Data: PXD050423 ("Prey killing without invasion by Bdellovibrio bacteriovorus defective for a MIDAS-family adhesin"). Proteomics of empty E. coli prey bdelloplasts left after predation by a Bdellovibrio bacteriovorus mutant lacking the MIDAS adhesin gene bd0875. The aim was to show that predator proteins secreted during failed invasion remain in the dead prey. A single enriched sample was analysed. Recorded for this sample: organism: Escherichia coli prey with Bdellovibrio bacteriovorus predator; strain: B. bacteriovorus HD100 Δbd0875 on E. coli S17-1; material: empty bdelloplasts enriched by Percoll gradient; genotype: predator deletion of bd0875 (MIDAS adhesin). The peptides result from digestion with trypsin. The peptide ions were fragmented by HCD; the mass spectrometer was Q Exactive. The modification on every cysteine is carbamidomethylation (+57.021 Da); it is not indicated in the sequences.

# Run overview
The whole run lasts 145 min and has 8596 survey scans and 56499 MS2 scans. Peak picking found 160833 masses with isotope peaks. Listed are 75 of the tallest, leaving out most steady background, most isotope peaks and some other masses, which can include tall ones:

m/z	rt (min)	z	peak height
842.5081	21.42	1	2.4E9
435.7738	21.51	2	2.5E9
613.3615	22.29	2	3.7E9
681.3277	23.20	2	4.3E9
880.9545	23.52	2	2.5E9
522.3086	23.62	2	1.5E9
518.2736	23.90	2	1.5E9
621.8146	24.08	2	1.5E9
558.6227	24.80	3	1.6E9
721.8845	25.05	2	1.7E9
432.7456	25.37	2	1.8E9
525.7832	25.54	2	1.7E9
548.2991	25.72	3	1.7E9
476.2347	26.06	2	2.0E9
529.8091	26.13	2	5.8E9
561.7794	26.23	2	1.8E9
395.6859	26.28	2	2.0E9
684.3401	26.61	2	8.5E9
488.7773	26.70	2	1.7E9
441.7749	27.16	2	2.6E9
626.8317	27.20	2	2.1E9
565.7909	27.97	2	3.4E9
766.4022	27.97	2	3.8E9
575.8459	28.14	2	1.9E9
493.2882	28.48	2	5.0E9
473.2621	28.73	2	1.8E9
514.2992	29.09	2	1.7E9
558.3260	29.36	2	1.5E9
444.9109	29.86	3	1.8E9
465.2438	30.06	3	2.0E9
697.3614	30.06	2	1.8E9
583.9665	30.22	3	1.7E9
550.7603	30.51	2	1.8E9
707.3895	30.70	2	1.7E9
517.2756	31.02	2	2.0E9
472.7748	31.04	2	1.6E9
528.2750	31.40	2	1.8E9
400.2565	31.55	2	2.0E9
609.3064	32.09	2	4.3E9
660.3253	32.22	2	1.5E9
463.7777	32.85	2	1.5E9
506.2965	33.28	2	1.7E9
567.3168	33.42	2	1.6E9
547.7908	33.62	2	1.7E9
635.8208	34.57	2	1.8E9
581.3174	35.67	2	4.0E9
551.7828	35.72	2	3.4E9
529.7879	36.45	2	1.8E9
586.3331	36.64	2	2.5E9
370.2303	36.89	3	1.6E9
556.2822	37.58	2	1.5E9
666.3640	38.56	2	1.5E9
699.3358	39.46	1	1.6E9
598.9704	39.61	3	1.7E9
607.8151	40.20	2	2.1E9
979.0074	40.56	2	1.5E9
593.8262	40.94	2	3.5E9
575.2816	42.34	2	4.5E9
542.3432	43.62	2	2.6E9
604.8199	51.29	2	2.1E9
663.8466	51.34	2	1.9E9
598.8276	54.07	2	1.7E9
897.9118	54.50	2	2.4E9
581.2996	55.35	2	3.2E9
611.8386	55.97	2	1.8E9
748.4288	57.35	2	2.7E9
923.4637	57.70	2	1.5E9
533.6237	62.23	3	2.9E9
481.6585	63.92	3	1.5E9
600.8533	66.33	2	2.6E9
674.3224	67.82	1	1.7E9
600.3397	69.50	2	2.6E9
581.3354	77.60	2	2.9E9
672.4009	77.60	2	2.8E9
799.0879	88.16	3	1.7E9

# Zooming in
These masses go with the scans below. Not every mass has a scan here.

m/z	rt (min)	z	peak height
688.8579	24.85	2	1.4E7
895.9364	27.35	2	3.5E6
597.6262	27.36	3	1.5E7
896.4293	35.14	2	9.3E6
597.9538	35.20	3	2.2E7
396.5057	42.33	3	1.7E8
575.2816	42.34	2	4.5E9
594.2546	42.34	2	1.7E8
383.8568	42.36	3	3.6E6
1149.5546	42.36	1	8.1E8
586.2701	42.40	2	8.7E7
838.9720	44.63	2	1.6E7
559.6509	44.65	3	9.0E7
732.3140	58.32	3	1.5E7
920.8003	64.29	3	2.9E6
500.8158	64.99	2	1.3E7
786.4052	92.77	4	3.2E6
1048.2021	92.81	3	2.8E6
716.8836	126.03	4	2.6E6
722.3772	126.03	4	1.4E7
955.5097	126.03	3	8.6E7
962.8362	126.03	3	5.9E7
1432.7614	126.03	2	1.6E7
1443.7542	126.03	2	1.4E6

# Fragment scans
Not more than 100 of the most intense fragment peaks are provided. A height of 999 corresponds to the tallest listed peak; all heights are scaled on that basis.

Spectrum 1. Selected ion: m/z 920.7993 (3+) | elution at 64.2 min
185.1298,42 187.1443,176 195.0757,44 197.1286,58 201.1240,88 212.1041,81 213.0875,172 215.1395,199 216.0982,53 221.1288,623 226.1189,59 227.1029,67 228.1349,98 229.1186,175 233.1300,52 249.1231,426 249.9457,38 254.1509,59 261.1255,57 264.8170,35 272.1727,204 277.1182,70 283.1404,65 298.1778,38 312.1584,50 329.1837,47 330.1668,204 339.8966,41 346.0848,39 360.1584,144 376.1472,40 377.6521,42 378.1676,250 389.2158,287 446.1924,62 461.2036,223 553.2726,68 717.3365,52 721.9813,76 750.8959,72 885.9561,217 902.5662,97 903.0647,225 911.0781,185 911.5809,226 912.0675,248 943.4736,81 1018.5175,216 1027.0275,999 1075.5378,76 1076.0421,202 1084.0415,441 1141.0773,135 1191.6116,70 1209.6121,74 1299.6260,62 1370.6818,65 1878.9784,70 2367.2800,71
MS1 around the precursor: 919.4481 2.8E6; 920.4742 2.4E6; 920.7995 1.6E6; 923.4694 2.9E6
Candidate peptides:
  TFETINPANGNVLATVQAAGREDVDR via the M+2 peak, 0.80
Fragment matches: [(389.2158, "y3+"), (750.8959, "y14++"), (885.9561, "y17++"), (1027.0275, "y20++"), (1084.0415, "y21++"), (249.1231, "b2+"), (378.1676, "b3+"), (1299.6260, "y12-NH3+"), (1370.6818, "y13-NH3+"), (1018.5175, "y20-NH3++"), (1075.5378, "y21-NH3++"), (360.1584, "b3-H2O+"), (461.2036, "b4-H2O+"), (221.1288, "a2+"), (185.1298, "int LA"), (187.1443, "int TI-CO"), (197.1286, "int TI-H2O"), (201.1240, "int TV"), (212.1041, "int NP"), (215.1395, "int TI"), (228.1349, "int IN"), (277.1182, "int FE"), (283.1404, "int NPA"), (329.1837, "int TIN"), (553.2726, "int PANGNV"), (1076.0421, "y21-NH3++ iso1")]

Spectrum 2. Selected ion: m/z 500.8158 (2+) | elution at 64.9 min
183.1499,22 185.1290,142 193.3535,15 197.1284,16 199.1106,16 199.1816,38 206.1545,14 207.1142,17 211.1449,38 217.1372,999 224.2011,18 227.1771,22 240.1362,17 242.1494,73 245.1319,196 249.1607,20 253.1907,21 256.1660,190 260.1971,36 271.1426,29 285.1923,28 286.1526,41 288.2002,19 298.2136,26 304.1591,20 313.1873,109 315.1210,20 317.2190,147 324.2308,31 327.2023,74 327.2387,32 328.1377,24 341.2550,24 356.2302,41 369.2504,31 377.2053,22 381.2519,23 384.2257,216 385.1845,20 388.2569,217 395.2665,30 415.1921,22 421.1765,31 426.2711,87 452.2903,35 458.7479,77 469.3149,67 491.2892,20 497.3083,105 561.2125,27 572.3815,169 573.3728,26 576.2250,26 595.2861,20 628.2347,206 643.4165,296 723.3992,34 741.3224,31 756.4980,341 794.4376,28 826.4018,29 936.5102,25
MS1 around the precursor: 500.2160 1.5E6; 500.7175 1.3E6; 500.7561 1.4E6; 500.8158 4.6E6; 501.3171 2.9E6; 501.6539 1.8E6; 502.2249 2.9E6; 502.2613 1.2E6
Candidate peptides:
  MIIAALAGIK, 0.99
Fragment matches: [(260.1971, "y2+"), (317.2190, "y3+"), (388.2569, "y4+"), (572.3815, "y6+"), (643.4165, "y7+"), (756.4980, "y8+"), (245.1319, "b2+"), (217.1372, "a2+"), (185.1290, "int IA"), (199.1816, "int II-CO"), (227.1771, "int II"), (242.1494, "int LAG"), (256.1660, "int IAA"), (298.2136, "int IIA"), (313.1873, "int ALAG"), (327.2023, "int AALA"), (369.2504, "int IIAA")]

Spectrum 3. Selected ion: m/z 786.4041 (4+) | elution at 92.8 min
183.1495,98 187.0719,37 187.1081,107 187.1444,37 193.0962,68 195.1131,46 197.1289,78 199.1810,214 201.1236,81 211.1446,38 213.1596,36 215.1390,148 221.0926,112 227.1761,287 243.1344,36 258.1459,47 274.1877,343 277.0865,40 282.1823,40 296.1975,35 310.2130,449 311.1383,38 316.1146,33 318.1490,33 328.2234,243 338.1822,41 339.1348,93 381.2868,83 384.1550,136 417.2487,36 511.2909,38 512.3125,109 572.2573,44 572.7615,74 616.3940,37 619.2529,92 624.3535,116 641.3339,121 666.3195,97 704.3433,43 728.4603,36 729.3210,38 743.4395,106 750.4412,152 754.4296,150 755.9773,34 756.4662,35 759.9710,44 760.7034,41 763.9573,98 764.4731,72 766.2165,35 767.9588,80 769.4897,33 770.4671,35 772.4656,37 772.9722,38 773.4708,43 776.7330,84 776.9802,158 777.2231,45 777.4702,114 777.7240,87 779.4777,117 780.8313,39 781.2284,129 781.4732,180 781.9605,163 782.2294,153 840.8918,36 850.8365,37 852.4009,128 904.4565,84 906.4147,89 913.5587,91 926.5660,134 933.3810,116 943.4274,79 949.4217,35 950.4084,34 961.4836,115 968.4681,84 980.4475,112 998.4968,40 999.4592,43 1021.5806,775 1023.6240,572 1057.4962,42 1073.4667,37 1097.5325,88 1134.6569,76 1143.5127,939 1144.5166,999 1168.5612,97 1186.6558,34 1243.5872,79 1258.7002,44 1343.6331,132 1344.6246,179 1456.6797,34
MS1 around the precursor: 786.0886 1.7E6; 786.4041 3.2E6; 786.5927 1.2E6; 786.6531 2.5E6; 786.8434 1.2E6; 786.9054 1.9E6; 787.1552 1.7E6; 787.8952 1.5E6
Candidate peptides:
  APWVGITQDEAVAQNADNQLPGIISHIER, 0.90
Fragment matches: [(417.2487, "y3+"), (641.3339, "y5+"), (754.4296, "y6+"), (1021.5806, "y9+"), (511.2909, "y9++"), (1134.6569, "y10+"), (624.3535, "b6+"), (968.4681, "b9+"), (1097.5325, "b10+"), (1168.5612, "b11+")]

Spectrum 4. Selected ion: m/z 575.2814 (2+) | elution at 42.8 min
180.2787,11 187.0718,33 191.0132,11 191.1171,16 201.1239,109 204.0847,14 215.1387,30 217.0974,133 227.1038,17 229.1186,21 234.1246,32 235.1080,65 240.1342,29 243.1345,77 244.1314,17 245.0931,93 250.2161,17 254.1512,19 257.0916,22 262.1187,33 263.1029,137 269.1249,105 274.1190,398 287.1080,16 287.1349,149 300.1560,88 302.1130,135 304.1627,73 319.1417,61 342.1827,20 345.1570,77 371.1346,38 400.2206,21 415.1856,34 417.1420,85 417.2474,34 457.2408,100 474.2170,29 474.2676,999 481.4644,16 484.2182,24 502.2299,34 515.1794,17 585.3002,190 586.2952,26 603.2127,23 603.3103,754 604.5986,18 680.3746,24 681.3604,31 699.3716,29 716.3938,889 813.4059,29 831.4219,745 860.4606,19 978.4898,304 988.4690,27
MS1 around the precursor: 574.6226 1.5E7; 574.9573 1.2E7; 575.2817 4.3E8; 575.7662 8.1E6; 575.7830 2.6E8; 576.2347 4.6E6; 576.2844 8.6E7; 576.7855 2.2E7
Candidate peptides:
  GNFDLEGLER, 0.99
Fragment matches: [(304.1627, "y2+"), (417.2474, "y3+"), (474.2676, "y4+"), (603.3103, "y5+"), (716.3938, "y6+"), (831.4219, "y7+"), (978.4898, "y8+"), (319.1417, "b3+"), (287.1349, "y2-NH3+"), (400.2206, "y3-NH3+"), (457.2408, "y4-NH3+"), (585.3002, "y5-H2O+"), (699.3716, "y6-NH3+"), (813.4059, "y7-H2O+"), (302.1130, "b3-NH3+"), (417.1420, "b4-NH3+"), (187.0718, "int EG"), (201.1239, "int DL-CO"), (215.1387, "int LE-CO"), (229.1186, "int DL"), (234.1246, "int NF-CO"), (235.1080, "int FD-CO"), (243.1345, "int LE"), (262.1187, "int NF"), (263.1029, "int FD"), (300.1560, "int LEG"), (415.1856, "int DLEG")]

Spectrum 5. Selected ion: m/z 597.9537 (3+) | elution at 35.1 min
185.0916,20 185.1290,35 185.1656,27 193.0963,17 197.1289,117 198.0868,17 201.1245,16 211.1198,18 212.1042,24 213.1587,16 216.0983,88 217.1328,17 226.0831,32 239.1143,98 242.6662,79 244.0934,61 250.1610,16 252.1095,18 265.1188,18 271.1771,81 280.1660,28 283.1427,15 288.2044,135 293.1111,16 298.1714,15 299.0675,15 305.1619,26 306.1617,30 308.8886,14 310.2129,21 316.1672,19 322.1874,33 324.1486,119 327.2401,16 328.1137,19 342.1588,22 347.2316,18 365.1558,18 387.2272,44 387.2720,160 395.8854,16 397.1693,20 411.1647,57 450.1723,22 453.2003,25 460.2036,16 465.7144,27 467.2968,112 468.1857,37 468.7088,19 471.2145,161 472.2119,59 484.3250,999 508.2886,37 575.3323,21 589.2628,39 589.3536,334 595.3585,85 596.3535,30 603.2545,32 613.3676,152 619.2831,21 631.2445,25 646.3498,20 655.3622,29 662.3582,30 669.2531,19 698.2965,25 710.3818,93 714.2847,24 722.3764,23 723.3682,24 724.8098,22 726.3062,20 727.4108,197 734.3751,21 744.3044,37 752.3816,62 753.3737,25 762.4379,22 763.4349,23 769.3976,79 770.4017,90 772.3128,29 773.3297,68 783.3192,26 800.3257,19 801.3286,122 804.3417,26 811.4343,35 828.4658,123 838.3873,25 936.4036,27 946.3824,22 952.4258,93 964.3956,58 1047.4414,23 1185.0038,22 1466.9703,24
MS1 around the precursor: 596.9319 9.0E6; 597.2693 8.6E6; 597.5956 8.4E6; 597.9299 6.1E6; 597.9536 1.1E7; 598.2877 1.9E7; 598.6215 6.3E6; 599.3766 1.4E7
Candidate peptides:
  FWHTGN[Deamidated]GYTNEPVLR, 0.98
Fragment matches: [(288.2044, "y2+"), (387.2720, "y3+"), (484.3250, "y4+"), (242.6662, "y4++"), (613.3676, "y5+"), (727.4108, "y6+"), (828.4658, "y7+"), (471.2145, "b3+"), (744.3044, "b6+"), (801.3286, "b7+"), (964.3956, "b8+"), (271.1771, "y2-NH3+"), (467.2968, "y4-NH3+"), (595.3585, "y5-H2O+"), (710.3818, "y6-NH3+"), (811.4343, "y7-NH3+"), (453.2003, "b3-H2O+"), (726.3062, "b6-H2O+"), (783.3192, "b7-H2O+"), (946.3824, "b8-H2O+"), (1047.4414, "b9-H2O+"), (306.1617, "a2+"), (936.4036, "a8+"), (185.1656, "int VL-CO"), (197.1289, "int PV"), (198.0868, "int TN-H2O"), (211.1198, "int HT-CO"), (213.1587, "int VL"), (216.0983, "int TN"), (226.0831, "int NE-H2O"), (239.1143, "int HT"), (244.0934, "int NE"), (265.1188, "int YT"), (310.2129, "int PVL"), (324.1486, "int WH"), (411.1647, "int HTGN[Deamidated]")]

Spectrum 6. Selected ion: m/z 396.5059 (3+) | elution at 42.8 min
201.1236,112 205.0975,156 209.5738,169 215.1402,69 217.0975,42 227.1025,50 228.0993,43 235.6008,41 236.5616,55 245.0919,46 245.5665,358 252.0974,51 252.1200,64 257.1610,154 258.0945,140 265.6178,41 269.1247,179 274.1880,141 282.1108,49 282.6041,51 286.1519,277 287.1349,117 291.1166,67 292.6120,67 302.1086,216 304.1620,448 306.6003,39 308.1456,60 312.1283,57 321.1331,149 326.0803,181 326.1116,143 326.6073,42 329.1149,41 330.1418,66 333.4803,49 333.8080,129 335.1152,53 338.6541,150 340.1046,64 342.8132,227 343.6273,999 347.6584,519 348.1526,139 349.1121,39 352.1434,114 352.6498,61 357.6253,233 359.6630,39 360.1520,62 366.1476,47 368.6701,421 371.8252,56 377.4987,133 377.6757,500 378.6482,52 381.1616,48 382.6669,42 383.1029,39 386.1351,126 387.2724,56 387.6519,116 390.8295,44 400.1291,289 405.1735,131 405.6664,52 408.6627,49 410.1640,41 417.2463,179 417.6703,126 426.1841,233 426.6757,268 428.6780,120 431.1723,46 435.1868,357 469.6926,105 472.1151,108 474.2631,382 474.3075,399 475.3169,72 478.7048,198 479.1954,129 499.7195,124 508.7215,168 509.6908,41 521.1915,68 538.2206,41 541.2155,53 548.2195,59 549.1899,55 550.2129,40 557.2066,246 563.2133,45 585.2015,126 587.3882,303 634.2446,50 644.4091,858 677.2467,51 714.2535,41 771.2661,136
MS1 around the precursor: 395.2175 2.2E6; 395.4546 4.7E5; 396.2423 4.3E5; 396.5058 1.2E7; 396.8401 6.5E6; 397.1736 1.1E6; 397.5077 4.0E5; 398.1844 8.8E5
Against scan 4, this peptide measures about 37.95 Da heavier. The peaks in common include that scan's y2+, y3+ and y4+.
Candidate peptides:
  GNFDLEGLER and a calcium ion in place of two protons (+37.947 Da), position not fixed by the fragments, 0.90
Fragment matches: [(304.1620, "y2+"), (417.2463, "y3+"), (474.2631, "y4+"), (435.1868, "y7++"), (508.7215, "y8++"), (377.4987, "y9+++"), (472.1151, "b4+"), (585.2015, "b5+"), (714.2535, "b6+"), (771.2661, "b7+"), (286.1519, "y2-H2O+"), (287.1349, "y2-NH3+"), (426.1841, "y7-H2O++"), (426.6757, "y7-NH3++"), (499.7195, "y8-H2O++"), (302.1086, "b3-NH3+"), (557.2066, "a5+"), (390.8295, "p-NH3+++")]

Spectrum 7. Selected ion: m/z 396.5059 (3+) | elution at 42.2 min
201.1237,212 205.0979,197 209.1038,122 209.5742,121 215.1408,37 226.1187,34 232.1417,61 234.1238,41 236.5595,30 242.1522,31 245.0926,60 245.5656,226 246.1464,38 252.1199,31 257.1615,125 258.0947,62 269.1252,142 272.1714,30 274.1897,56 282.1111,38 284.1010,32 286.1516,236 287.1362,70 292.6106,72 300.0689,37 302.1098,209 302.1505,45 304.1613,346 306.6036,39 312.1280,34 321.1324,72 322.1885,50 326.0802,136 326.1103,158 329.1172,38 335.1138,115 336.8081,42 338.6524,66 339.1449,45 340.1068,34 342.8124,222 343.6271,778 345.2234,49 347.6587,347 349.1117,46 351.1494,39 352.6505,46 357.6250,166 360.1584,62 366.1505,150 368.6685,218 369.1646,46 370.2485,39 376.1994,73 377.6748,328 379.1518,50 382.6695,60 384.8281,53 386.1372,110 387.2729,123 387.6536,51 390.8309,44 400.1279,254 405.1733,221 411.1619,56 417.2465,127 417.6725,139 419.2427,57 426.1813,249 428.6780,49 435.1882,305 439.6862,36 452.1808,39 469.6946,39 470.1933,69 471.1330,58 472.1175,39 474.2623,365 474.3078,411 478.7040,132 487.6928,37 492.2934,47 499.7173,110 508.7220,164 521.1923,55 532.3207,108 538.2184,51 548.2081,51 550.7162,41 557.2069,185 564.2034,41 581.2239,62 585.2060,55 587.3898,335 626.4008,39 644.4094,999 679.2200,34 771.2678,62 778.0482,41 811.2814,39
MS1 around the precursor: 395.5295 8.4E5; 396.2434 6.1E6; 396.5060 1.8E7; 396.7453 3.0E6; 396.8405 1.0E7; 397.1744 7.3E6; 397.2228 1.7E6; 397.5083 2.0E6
The same precursor as scan 6. Recurring here: scan 6's b4+, b5+, b7+, y2+, y3+, y4+, y7++ and y8++.
Candidate peptides:
  GNFDLEGLER plus a calcium ion in place of two protons (+37.947 Da), site not determined, 0.90
Fragment matches: [(304.1613, "y2+"), (417.2465, "y3+"), (474.2623, "y4+"), (435.1882, "y7++"), (508.7220, "y8++"), (472.1175, "b4+"), (585.2060, "b5+"), (771.2678, "b7+"), (286.1516, "y2-H2O+"), (287.1362, "y2-NH3+"), (426.1813, "y7-H2O++"), (499.7173, "y8-H2O++"), (302.1098, "b3-NH3+"), (557.2069, "a5+"), (390.8309, "p-NH3+++")]

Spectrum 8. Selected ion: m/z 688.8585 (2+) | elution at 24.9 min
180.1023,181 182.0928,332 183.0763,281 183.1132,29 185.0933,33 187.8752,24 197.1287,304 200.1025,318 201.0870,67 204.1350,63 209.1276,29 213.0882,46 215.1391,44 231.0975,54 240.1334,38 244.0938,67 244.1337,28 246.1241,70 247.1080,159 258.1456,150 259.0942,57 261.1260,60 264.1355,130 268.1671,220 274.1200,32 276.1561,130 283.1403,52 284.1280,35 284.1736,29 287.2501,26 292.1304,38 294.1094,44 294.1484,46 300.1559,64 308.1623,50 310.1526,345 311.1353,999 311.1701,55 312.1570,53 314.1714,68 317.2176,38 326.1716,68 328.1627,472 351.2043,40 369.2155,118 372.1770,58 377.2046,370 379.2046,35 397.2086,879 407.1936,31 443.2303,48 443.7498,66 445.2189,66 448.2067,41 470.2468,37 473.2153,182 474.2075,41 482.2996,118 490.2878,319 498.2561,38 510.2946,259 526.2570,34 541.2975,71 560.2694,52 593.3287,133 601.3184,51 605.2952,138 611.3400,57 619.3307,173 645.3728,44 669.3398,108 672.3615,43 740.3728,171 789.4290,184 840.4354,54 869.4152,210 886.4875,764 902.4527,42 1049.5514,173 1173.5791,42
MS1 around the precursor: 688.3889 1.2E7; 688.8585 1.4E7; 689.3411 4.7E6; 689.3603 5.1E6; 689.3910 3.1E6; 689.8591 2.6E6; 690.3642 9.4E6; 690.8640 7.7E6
Candidate peptides:
  QAQYPVAEITEK, 0.99
Fragment matches: [(276.1561, "y2+"), (377.2046, "y3+"), (490.2878, "y4+"), (619.3307, "y5+"), (789.4290, "y7+"), (886.4875, "y8+"), (443.7498, "y8++"), (1049.5514, "y9+"), (200.1025, "b2+"), (328.1627, "b3+"), (258.1456, "y2-H2O+"), (601.3184, "y5-H2O+"), (672.3615, "y6-H2O+"), (182.0928, "b2-H2O+"), (183.0763, "b2-NH3+"), (310.1526, "b3-H2O+"), (311.1353, "b3-NH3+"), (473.2153, "b4-H2O+"), (669.3398, "b6-H2O+"), (740.3728, "b7-H2O+"), (869.4152, "b8-H2O+"), (197.1287, "int PV"), (201.0870, "int AE"), (213.0882, "int TE-H2O"), (215.1391, "int IT"), (231.0975, "int TE"), (261.1260, "int YP"), (264.1355, "int QY-CO"), (268.1671, "int PVA"), (292.1304, "int QY"), (300.1559, "int VAE"), (314.1714, "int AEI"), (397.2086, "int PVAE"), (510.2946, "int PVAEI"), (611.3400, "int PVAEIT")]

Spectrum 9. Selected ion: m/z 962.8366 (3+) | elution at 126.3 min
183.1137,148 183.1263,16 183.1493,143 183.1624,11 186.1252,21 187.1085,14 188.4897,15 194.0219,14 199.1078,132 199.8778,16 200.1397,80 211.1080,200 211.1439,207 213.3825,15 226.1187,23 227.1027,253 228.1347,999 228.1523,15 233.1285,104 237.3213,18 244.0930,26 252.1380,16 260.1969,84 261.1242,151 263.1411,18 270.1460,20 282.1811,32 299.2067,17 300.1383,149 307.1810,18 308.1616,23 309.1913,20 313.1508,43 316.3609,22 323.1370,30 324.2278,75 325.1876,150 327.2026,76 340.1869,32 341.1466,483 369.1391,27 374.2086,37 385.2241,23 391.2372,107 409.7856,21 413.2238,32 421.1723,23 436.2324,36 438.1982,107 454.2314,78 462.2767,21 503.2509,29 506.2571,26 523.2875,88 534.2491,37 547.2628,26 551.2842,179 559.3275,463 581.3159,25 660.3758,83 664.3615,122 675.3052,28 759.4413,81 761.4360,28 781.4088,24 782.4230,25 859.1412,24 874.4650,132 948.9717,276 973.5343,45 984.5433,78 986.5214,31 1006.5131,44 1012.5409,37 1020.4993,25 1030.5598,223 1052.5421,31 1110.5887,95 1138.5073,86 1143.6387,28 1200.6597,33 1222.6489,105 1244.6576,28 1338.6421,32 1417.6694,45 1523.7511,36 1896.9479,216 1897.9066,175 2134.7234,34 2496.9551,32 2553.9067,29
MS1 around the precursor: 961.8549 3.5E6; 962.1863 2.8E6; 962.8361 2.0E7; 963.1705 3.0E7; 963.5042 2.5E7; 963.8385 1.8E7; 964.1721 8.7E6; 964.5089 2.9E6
Candidate peptides:
  LNVPENPIIPYIEGDGIGVDVTPAMLK with a sodium ion in place of a proton (+21.982 Da); the site is not settled, 0.90
Fragment matches: [(260.1969, "y2+"), (391.2372, "y3+"), (462.2767, "y4+"), (559.3275, "y5+"), (660.3758, "y6+"), (759.4413, "y7+"), (874.4650, "y8+"), (973.5343, "y9+"), (1030.5598, "y10+"), (1143.6387, "y11+"), (1200.6597, "y12+"), (1523.7511, "y15+"), (1896.9479, "y18+"), (948.9717, "y18++"), (1110.5887, "y21++"), (228.1347, "b2+"), (327.2026, "b3+"), (374.2086, "y3-NH3+"), (1012.5409, "y10-H2O+"), (211.1080, "b2-NH3+"), (309.1913, "b3-H2O+"), (200.1397, "a2+"), (299.2067, "a3+"), (183.1493, "int PI-CO"), (199.1078, "int TP"), (211.1439, "int PI"), (227.1027, "int PE"), (233.1285, "int PY-CO"), (244.0930, "int EN"), (261.1242, "int PY"), (270.1460, "int TPA"), (300.1383, "int PAM"), (323.1370, "int PEN-H2O"), (324.2278, "int PII"), (325.1876, "int NPI"), (341.1466, "int PEN"), (413.2238, "int PAML"), (438.1982, "int PENP"), (454.2314, "int ENPI"), (551.2842, "int PENPI"), (664.3615, "int PENPII")]

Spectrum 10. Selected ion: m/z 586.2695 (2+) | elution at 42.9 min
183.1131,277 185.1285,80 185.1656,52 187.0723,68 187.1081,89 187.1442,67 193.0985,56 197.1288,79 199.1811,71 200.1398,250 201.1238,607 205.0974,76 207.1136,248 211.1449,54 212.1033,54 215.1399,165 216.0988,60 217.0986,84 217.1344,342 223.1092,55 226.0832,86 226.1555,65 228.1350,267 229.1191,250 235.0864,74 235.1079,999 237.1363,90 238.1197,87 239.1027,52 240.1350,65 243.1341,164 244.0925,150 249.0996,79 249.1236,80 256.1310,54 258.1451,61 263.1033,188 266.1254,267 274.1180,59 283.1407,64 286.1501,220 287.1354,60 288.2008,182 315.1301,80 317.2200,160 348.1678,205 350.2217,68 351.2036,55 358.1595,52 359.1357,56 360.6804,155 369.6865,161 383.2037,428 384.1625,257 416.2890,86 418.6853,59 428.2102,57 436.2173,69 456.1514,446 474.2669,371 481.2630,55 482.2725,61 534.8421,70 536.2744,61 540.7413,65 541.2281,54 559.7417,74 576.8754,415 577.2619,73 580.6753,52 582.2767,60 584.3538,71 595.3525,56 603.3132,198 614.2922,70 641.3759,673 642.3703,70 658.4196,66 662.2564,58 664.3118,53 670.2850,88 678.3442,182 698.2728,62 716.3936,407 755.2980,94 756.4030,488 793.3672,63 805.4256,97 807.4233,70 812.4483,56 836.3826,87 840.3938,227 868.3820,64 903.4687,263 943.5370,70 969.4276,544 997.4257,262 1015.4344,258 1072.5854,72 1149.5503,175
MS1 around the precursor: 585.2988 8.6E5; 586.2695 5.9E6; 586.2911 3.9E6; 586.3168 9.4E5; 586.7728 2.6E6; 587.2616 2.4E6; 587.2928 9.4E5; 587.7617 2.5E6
Compared with scan 4, the neutral mass is about 21.98 Da heavier. The peaks in common include scan 4's y4+, y5+ and y6+.
Candidate peptides:
  GNFDLEGLER plus a sodium ion in place of a proton (+21.982 Da), site not determined, 0.90
Fragment matches: [(474.2669, "y4+"), (603.3132, "y5+"), (716.3936, "y6+"), (456.1514, "b4+"), (698.2728, "b6+"), (755.2980, "b7+"), (868.3820, "b8+"), (997.4257, "b9+"), (286.1501, "y2-H2O+"), (287.1354, "y2-NH3+"), (836.3826, "y7-NH3+"), (670.2850, "a6+"), (969.4276, "a9+"), (577.2619, "p-H2O++")]

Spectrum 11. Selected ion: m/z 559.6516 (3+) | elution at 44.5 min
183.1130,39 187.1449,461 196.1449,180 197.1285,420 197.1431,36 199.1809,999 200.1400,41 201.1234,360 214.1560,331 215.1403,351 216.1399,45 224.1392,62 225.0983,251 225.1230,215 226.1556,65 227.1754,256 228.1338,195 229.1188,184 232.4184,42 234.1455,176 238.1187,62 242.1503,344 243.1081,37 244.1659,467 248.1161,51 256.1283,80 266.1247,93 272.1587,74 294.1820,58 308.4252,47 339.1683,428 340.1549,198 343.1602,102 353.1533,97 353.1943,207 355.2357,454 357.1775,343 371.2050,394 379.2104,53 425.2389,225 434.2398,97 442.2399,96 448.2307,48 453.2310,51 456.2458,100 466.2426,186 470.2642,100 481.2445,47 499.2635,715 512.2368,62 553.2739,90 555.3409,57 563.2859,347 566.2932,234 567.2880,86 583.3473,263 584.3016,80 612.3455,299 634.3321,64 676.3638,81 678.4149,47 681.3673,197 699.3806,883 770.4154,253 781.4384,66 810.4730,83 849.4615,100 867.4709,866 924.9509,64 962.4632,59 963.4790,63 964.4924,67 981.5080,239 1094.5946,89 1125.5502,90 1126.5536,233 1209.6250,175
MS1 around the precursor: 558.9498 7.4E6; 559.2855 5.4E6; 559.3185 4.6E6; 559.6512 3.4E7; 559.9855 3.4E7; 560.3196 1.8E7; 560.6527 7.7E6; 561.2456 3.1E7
Candidate peptides:
  IIQIDINPASIGAHSK, 0.99
Fragment matches: [(234.1455, "y2+"), (371.2050, "y3+"), (442.2399, "y4+"), (499.2635, "y5+"), (612.3455, "y6+"), (699.3806, "y7+"), (770.4154, "y8+"), (867.4709, "y9+"), (434.2398, "y9++"), (981.5080, "y10+"), (1094.5946, "y11+"), (1209.6250, "y12+"), (227.1754, "b2+"), (355.2357, "b3+"), (583.3473, "b5+"), (810.4730, "b7+"), (353.1943, "y3-H2O+"), (681.3673, "y7-H2O+"), (849.4615, "y9-H2O+"), (425.2389, "y9-H2O++"), (964.4924, "y10-NH3+"), (678.4149, "b6-H2O+"), (199.1809, "a2+"), (183.1130, "int SI-H2O"), (200.1400, "int IN-CO"), (201.1234, "int SI"), (214.1560, "int IQ-CO"), (225.0983, "int HS"), (228.1338, "int IN"), (229.1188, "int ID"), (238.1187, "int PAS-H2O"), (242.1503, "int IQ"), (256.1283, "int PAS"), (266.1247, "int GAH"), (272.1587, "int ASI"), (343.1602, "int DIN"), (357.1775, "int QID"), (379.2104, "int IGAH"), (456.2458, "int IDIN"), (470.2642, "int IQID")]

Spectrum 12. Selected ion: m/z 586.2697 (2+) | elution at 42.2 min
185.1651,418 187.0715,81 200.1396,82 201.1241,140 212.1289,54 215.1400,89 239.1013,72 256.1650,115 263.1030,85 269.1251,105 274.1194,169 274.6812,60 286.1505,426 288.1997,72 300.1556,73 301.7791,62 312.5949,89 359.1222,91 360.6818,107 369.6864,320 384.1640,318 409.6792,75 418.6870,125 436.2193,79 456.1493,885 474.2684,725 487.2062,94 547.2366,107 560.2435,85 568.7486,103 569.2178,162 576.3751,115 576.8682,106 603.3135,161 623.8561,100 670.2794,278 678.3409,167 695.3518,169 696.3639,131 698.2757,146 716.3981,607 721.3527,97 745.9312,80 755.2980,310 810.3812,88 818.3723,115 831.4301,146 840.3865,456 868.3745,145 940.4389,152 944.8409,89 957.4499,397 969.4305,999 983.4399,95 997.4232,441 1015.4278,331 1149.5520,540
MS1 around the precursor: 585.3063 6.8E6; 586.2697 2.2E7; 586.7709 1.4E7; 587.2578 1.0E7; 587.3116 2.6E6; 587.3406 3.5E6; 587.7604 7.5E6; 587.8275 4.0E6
Same precursor as scan 10. Recurring here: scan 10's b4+, b6+, b7+, b8+, b9+, y4+, y5+ and y6+.
Candidate peptides:
  GNFDLEGLER plus a sodium ion in place of a proton (+21.982 Da), site not determined, 0.90
Fragment matches: [(474.2684, "y4+"), (603.3135, "y5+"), (716.3981, "y6+"), (456.1493, "b4+"), (698.2757, "b6+"), (755.2980, "b7+"), (868.3745, "b8+"), (997.4232, "b9+"), (286.1505, "y2-H2O+"), (418.6870, "y7-NH3++"), (983.4399, "y8-NH3+"), (670.2794, "a6+"), (840.3865, "a8+"), (969.4305, "a9+"), (300.1556, "int LEG")]

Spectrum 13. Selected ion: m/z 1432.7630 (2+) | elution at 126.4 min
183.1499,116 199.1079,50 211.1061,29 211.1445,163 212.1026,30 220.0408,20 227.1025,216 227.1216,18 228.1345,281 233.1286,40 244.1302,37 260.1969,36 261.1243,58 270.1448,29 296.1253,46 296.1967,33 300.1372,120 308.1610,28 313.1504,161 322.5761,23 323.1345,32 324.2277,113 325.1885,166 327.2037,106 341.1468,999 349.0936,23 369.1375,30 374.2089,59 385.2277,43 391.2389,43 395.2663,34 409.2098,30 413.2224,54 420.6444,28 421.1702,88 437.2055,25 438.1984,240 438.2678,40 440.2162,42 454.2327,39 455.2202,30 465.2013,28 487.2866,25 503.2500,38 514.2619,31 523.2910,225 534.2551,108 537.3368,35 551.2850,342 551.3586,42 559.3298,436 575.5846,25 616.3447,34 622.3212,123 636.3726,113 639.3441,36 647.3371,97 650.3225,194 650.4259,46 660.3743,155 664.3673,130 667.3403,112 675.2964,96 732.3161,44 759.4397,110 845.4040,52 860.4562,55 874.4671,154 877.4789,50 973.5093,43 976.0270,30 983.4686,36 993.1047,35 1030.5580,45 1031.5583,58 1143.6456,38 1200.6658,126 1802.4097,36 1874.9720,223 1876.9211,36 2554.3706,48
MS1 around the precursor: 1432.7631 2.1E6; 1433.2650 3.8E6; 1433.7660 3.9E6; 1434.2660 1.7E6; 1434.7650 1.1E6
Compared with scan 9, the neutral mass is about 21.98 Da lighter. Shared peaks include scan 9's y3+, y5+, y6+, y7+, y8+, y10+, y11+ and y12+. Moved by the same mass: scan 9's y18+ to 1874.9720.
Candidate peptides:
  LNVPENPIIPYIEGDGIGVDVTPAMLK, 0.99
Fragment matches: [(260.1969, "y2+"), (391.2389, "y3+"), (559.3298, "y5+"), (660.3743, "y6+"), (759.4397, "y7+"), (874.4671, "y8+"), (1030.5580, "y10+"), (1143.6456, "y11+"), (1200.6658, "y12+"), (1874.9720, "y18+"), (228.1345, "b2+"), (327.2037, "b3+"), (667.3403, "b6+"), (877.4789, "b8+"), (374.2089, "y3-NH3+"), (211.1061, "b2-NH3+"), (650.3225, "b6-NH3+"), (860.4562, "b8-NH3+"), (639.3441, "a6+"), (270.1448, "int TPA"), (300.1372, "int PAM"), (323.1345, "int PEN-H2O"), (324.2277, "int PII"), (325.1885, "int NPI"), (341.1468, "int PEN"), (413.2224, "int PAML"), (438.1984, "int PENP"), (438.2678, "int NPII"), (440.2162, "int NVPE"), (454.2327, "int ENPI"), (503.2500, "int PYIE"), (551.2850, "int PENPI"), (664.3673, "int PENPII"), (675.2964, "int PYIEGD"), (1031.5583, "y10+ iso1")]

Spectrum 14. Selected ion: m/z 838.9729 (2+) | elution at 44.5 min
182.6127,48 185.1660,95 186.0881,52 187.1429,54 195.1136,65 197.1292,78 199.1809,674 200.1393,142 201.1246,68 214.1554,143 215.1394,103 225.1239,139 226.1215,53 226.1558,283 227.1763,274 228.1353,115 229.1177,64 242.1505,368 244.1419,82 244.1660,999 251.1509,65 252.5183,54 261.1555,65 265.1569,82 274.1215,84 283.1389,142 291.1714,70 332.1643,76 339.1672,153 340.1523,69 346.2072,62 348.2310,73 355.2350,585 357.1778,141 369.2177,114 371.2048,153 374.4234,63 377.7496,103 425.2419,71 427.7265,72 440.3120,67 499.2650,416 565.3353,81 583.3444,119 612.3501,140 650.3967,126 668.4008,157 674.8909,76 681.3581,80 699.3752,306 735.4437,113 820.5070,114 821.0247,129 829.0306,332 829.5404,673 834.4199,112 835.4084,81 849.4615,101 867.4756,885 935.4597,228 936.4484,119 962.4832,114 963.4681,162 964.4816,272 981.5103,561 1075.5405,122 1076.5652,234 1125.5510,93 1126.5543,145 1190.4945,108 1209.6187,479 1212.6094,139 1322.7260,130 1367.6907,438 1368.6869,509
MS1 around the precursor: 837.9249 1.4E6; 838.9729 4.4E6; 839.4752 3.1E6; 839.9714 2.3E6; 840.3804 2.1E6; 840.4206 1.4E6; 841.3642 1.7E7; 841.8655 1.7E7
The same neutral mass as scan 11, in a different charge state and at about the same time. Recurring here: that scan's b5+, y3+, y5+, y6+, y7+, y9+, y10+ and y12+.
Candidate peptides:
  IIQIDINPASIGAHSK, 0.99
Fragment matches: [(371.2048, "y3+"), (499.2650, "y5+"), (612.3501, "y6+"), (699.3752, "y7+"), (867.4756, "y9+"), (981.5103, "y10+"), (1209.6187, "y12+"), (1322.7260, "y13+"), (227.1763, "b2+"), (355.2350, "b3+"), (583.3444, "b5+"), (681.3581, "y7-H2O+"), (849.4615, "y9-H2O+"), (964.4816, "y10-NH3+"), (1076.5652, "y11-H2O+"), (565.3353, "b5-H2O+"), (199.1809, "a2+"), (242.1505, "int IGA"), (283.1389, "int NPA"), (357.1778, "int QID")]

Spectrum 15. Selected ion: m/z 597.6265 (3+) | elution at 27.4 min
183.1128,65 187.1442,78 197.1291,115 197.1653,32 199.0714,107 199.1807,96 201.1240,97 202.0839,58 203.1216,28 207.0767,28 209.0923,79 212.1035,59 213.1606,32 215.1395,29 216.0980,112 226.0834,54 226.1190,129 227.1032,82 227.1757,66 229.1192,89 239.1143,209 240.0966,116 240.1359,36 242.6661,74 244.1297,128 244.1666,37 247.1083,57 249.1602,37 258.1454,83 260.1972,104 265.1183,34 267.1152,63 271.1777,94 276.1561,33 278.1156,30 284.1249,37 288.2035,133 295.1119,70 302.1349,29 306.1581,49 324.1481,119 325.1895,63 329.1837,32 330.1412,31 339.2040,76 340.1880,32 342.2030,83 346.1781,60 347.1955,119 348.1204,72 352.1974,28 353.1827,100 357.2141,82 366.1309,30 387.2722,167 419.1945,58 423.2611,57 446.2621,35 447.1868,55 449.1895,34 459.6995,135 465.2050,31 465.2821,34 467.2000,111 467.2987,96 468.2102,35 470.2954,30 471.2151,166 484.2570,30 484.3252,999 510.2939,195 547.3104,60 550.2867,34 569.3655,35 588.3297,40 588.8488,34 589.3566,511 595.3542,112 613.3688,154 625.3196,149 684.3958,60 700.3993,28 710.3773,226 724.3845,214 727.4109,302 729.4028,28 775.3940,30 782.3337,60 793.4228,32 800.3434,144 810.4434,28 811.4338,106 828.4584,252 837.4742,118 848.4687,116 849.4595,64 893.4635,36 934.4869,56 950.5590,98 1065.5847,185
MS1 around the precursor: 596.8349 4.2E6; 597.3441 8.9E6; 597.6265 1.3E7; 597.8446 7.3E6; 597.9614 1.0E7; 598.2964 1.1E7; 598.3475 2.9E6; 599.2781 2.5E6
Relative to scan 5, this peptide measures about 0.98 Da lighter. The peaks in common include that scan's b3+, y2+, y3+, y4+, y4++, y5+, y6+ and y7+. Shifted by that mass: that scan's b7+ to 800.3434.
Candidate peptides:
  FWHTGNGYTNEPVLR, 0.99
Fragment matches: [(288.2035, "y2+"), (387.2722, "y3+"), (484.3252, "y4+"), (242.6661, "y4++"), (613.3688, "y5+"), (727.4109, "y6+"), (828.4584, "y7+"), (471.2151, "b3+"), (800.3434, "b7+"), (271.1777, "y2-NH3+"), (467.2987, "y4-NH3+"), (595.3542, "y5-H2O+"), (710.3773, "y6-NH3+"), (810.4434, "y7-H2O+"), (811.4338, "y7-NH3+"), (227.1032, "b3-H2O++"), (782.3337, "b7-H2O+"), (306.1581, "a2+"), (330.1412, "int TGNG")]
Apparently also in the isolation window: KDLIVDSYIK, 2+, precursor 597.34. Ions: b2+ 244.1297, y2+ 260.1972, b3+ 357.2141, y3+ 423.2611, b4+ 470.2954, y4+ 510.2939, b5+ 569.3655, y5+ 625.3196, b6+ 684.3958, y6+ 724.3845, y7+ 837.4742, b8+ 934.4869, y8+ 950.5590, y9+ 1065.5847

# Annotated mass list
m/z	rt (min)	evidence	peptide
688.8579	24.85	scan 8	QAQYPVAEITEK
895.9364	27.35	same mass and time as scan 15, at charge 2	FWHTGNGYTNEPVLR
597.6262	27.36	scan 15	FWHTGNGYTNEPVLR
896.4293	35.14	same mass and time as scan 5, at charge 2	FWHTGN[Deamidated]GYTNEPVLR
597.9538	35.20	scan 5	FWHTGN[Deamidated]GYTNEPVLR
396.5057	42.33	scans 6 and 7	GNFDLEGLER + a calcium ion in place of two protons (+37.947 Da) (site open)
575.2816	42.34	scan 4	GNFDLEGLER
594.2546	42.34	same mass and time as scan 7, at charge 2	GNFDLEGLER, carrying a calcium ion in place of two protons (+37.947 Da) at an undetermined site
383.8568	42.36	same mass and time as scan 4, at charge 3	GNFDLEGLER
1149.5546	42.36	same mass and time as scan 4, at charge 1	GNFDLEGLER
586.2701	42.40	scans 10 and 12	GNFDLEGLER + a sodium ion in place of a proton (+21.982 Da) (site open)
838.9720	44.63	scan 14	IIQIDINPASIGAHSK
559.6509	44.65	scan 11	IIQIDINPASIGAHSK
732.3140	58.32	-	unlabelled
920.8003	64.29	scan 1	TFETINPANGNVLATVQAAGREDVDR via the M+2 peak (uncertain)
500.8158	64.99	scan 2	MIIAALAGIK
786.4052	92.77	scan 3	APWVGITQDEAVAQNADNQLPGIISHIER
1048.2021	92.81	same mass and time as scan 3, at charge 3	APWVGITQDEAVAQNADNQLPGIISHIER
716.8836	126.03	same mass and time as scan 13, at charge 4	LNVPENPIIPYIEGDGIGVDVTPAMLK
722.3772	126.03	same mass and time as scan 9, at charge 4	LNVPENPIIPYIEGDGIGVDVTPAMLK with a sodium ion in place of a proton (+21.982 Da) (unlocalised)
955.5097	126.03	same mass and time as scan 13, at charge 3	LNVPENPIIPYIEGDGIGVDVTPAMLK
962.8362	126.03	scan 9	LNVPENPIIPYIEGDGIGVDVTPAMLK + a sodium ion in place of a proton (+21.982 Da) (site open)
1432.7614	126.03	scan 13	LNVPENPIIPYIEGDGIGVDVTPAMLK
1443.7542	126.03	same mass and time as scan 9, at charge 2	LNVPENPIIPYIEGDGIGVDVTPAMLK, carrying a sodium ion in place of a proton (+21.982 Da) at an undetermined site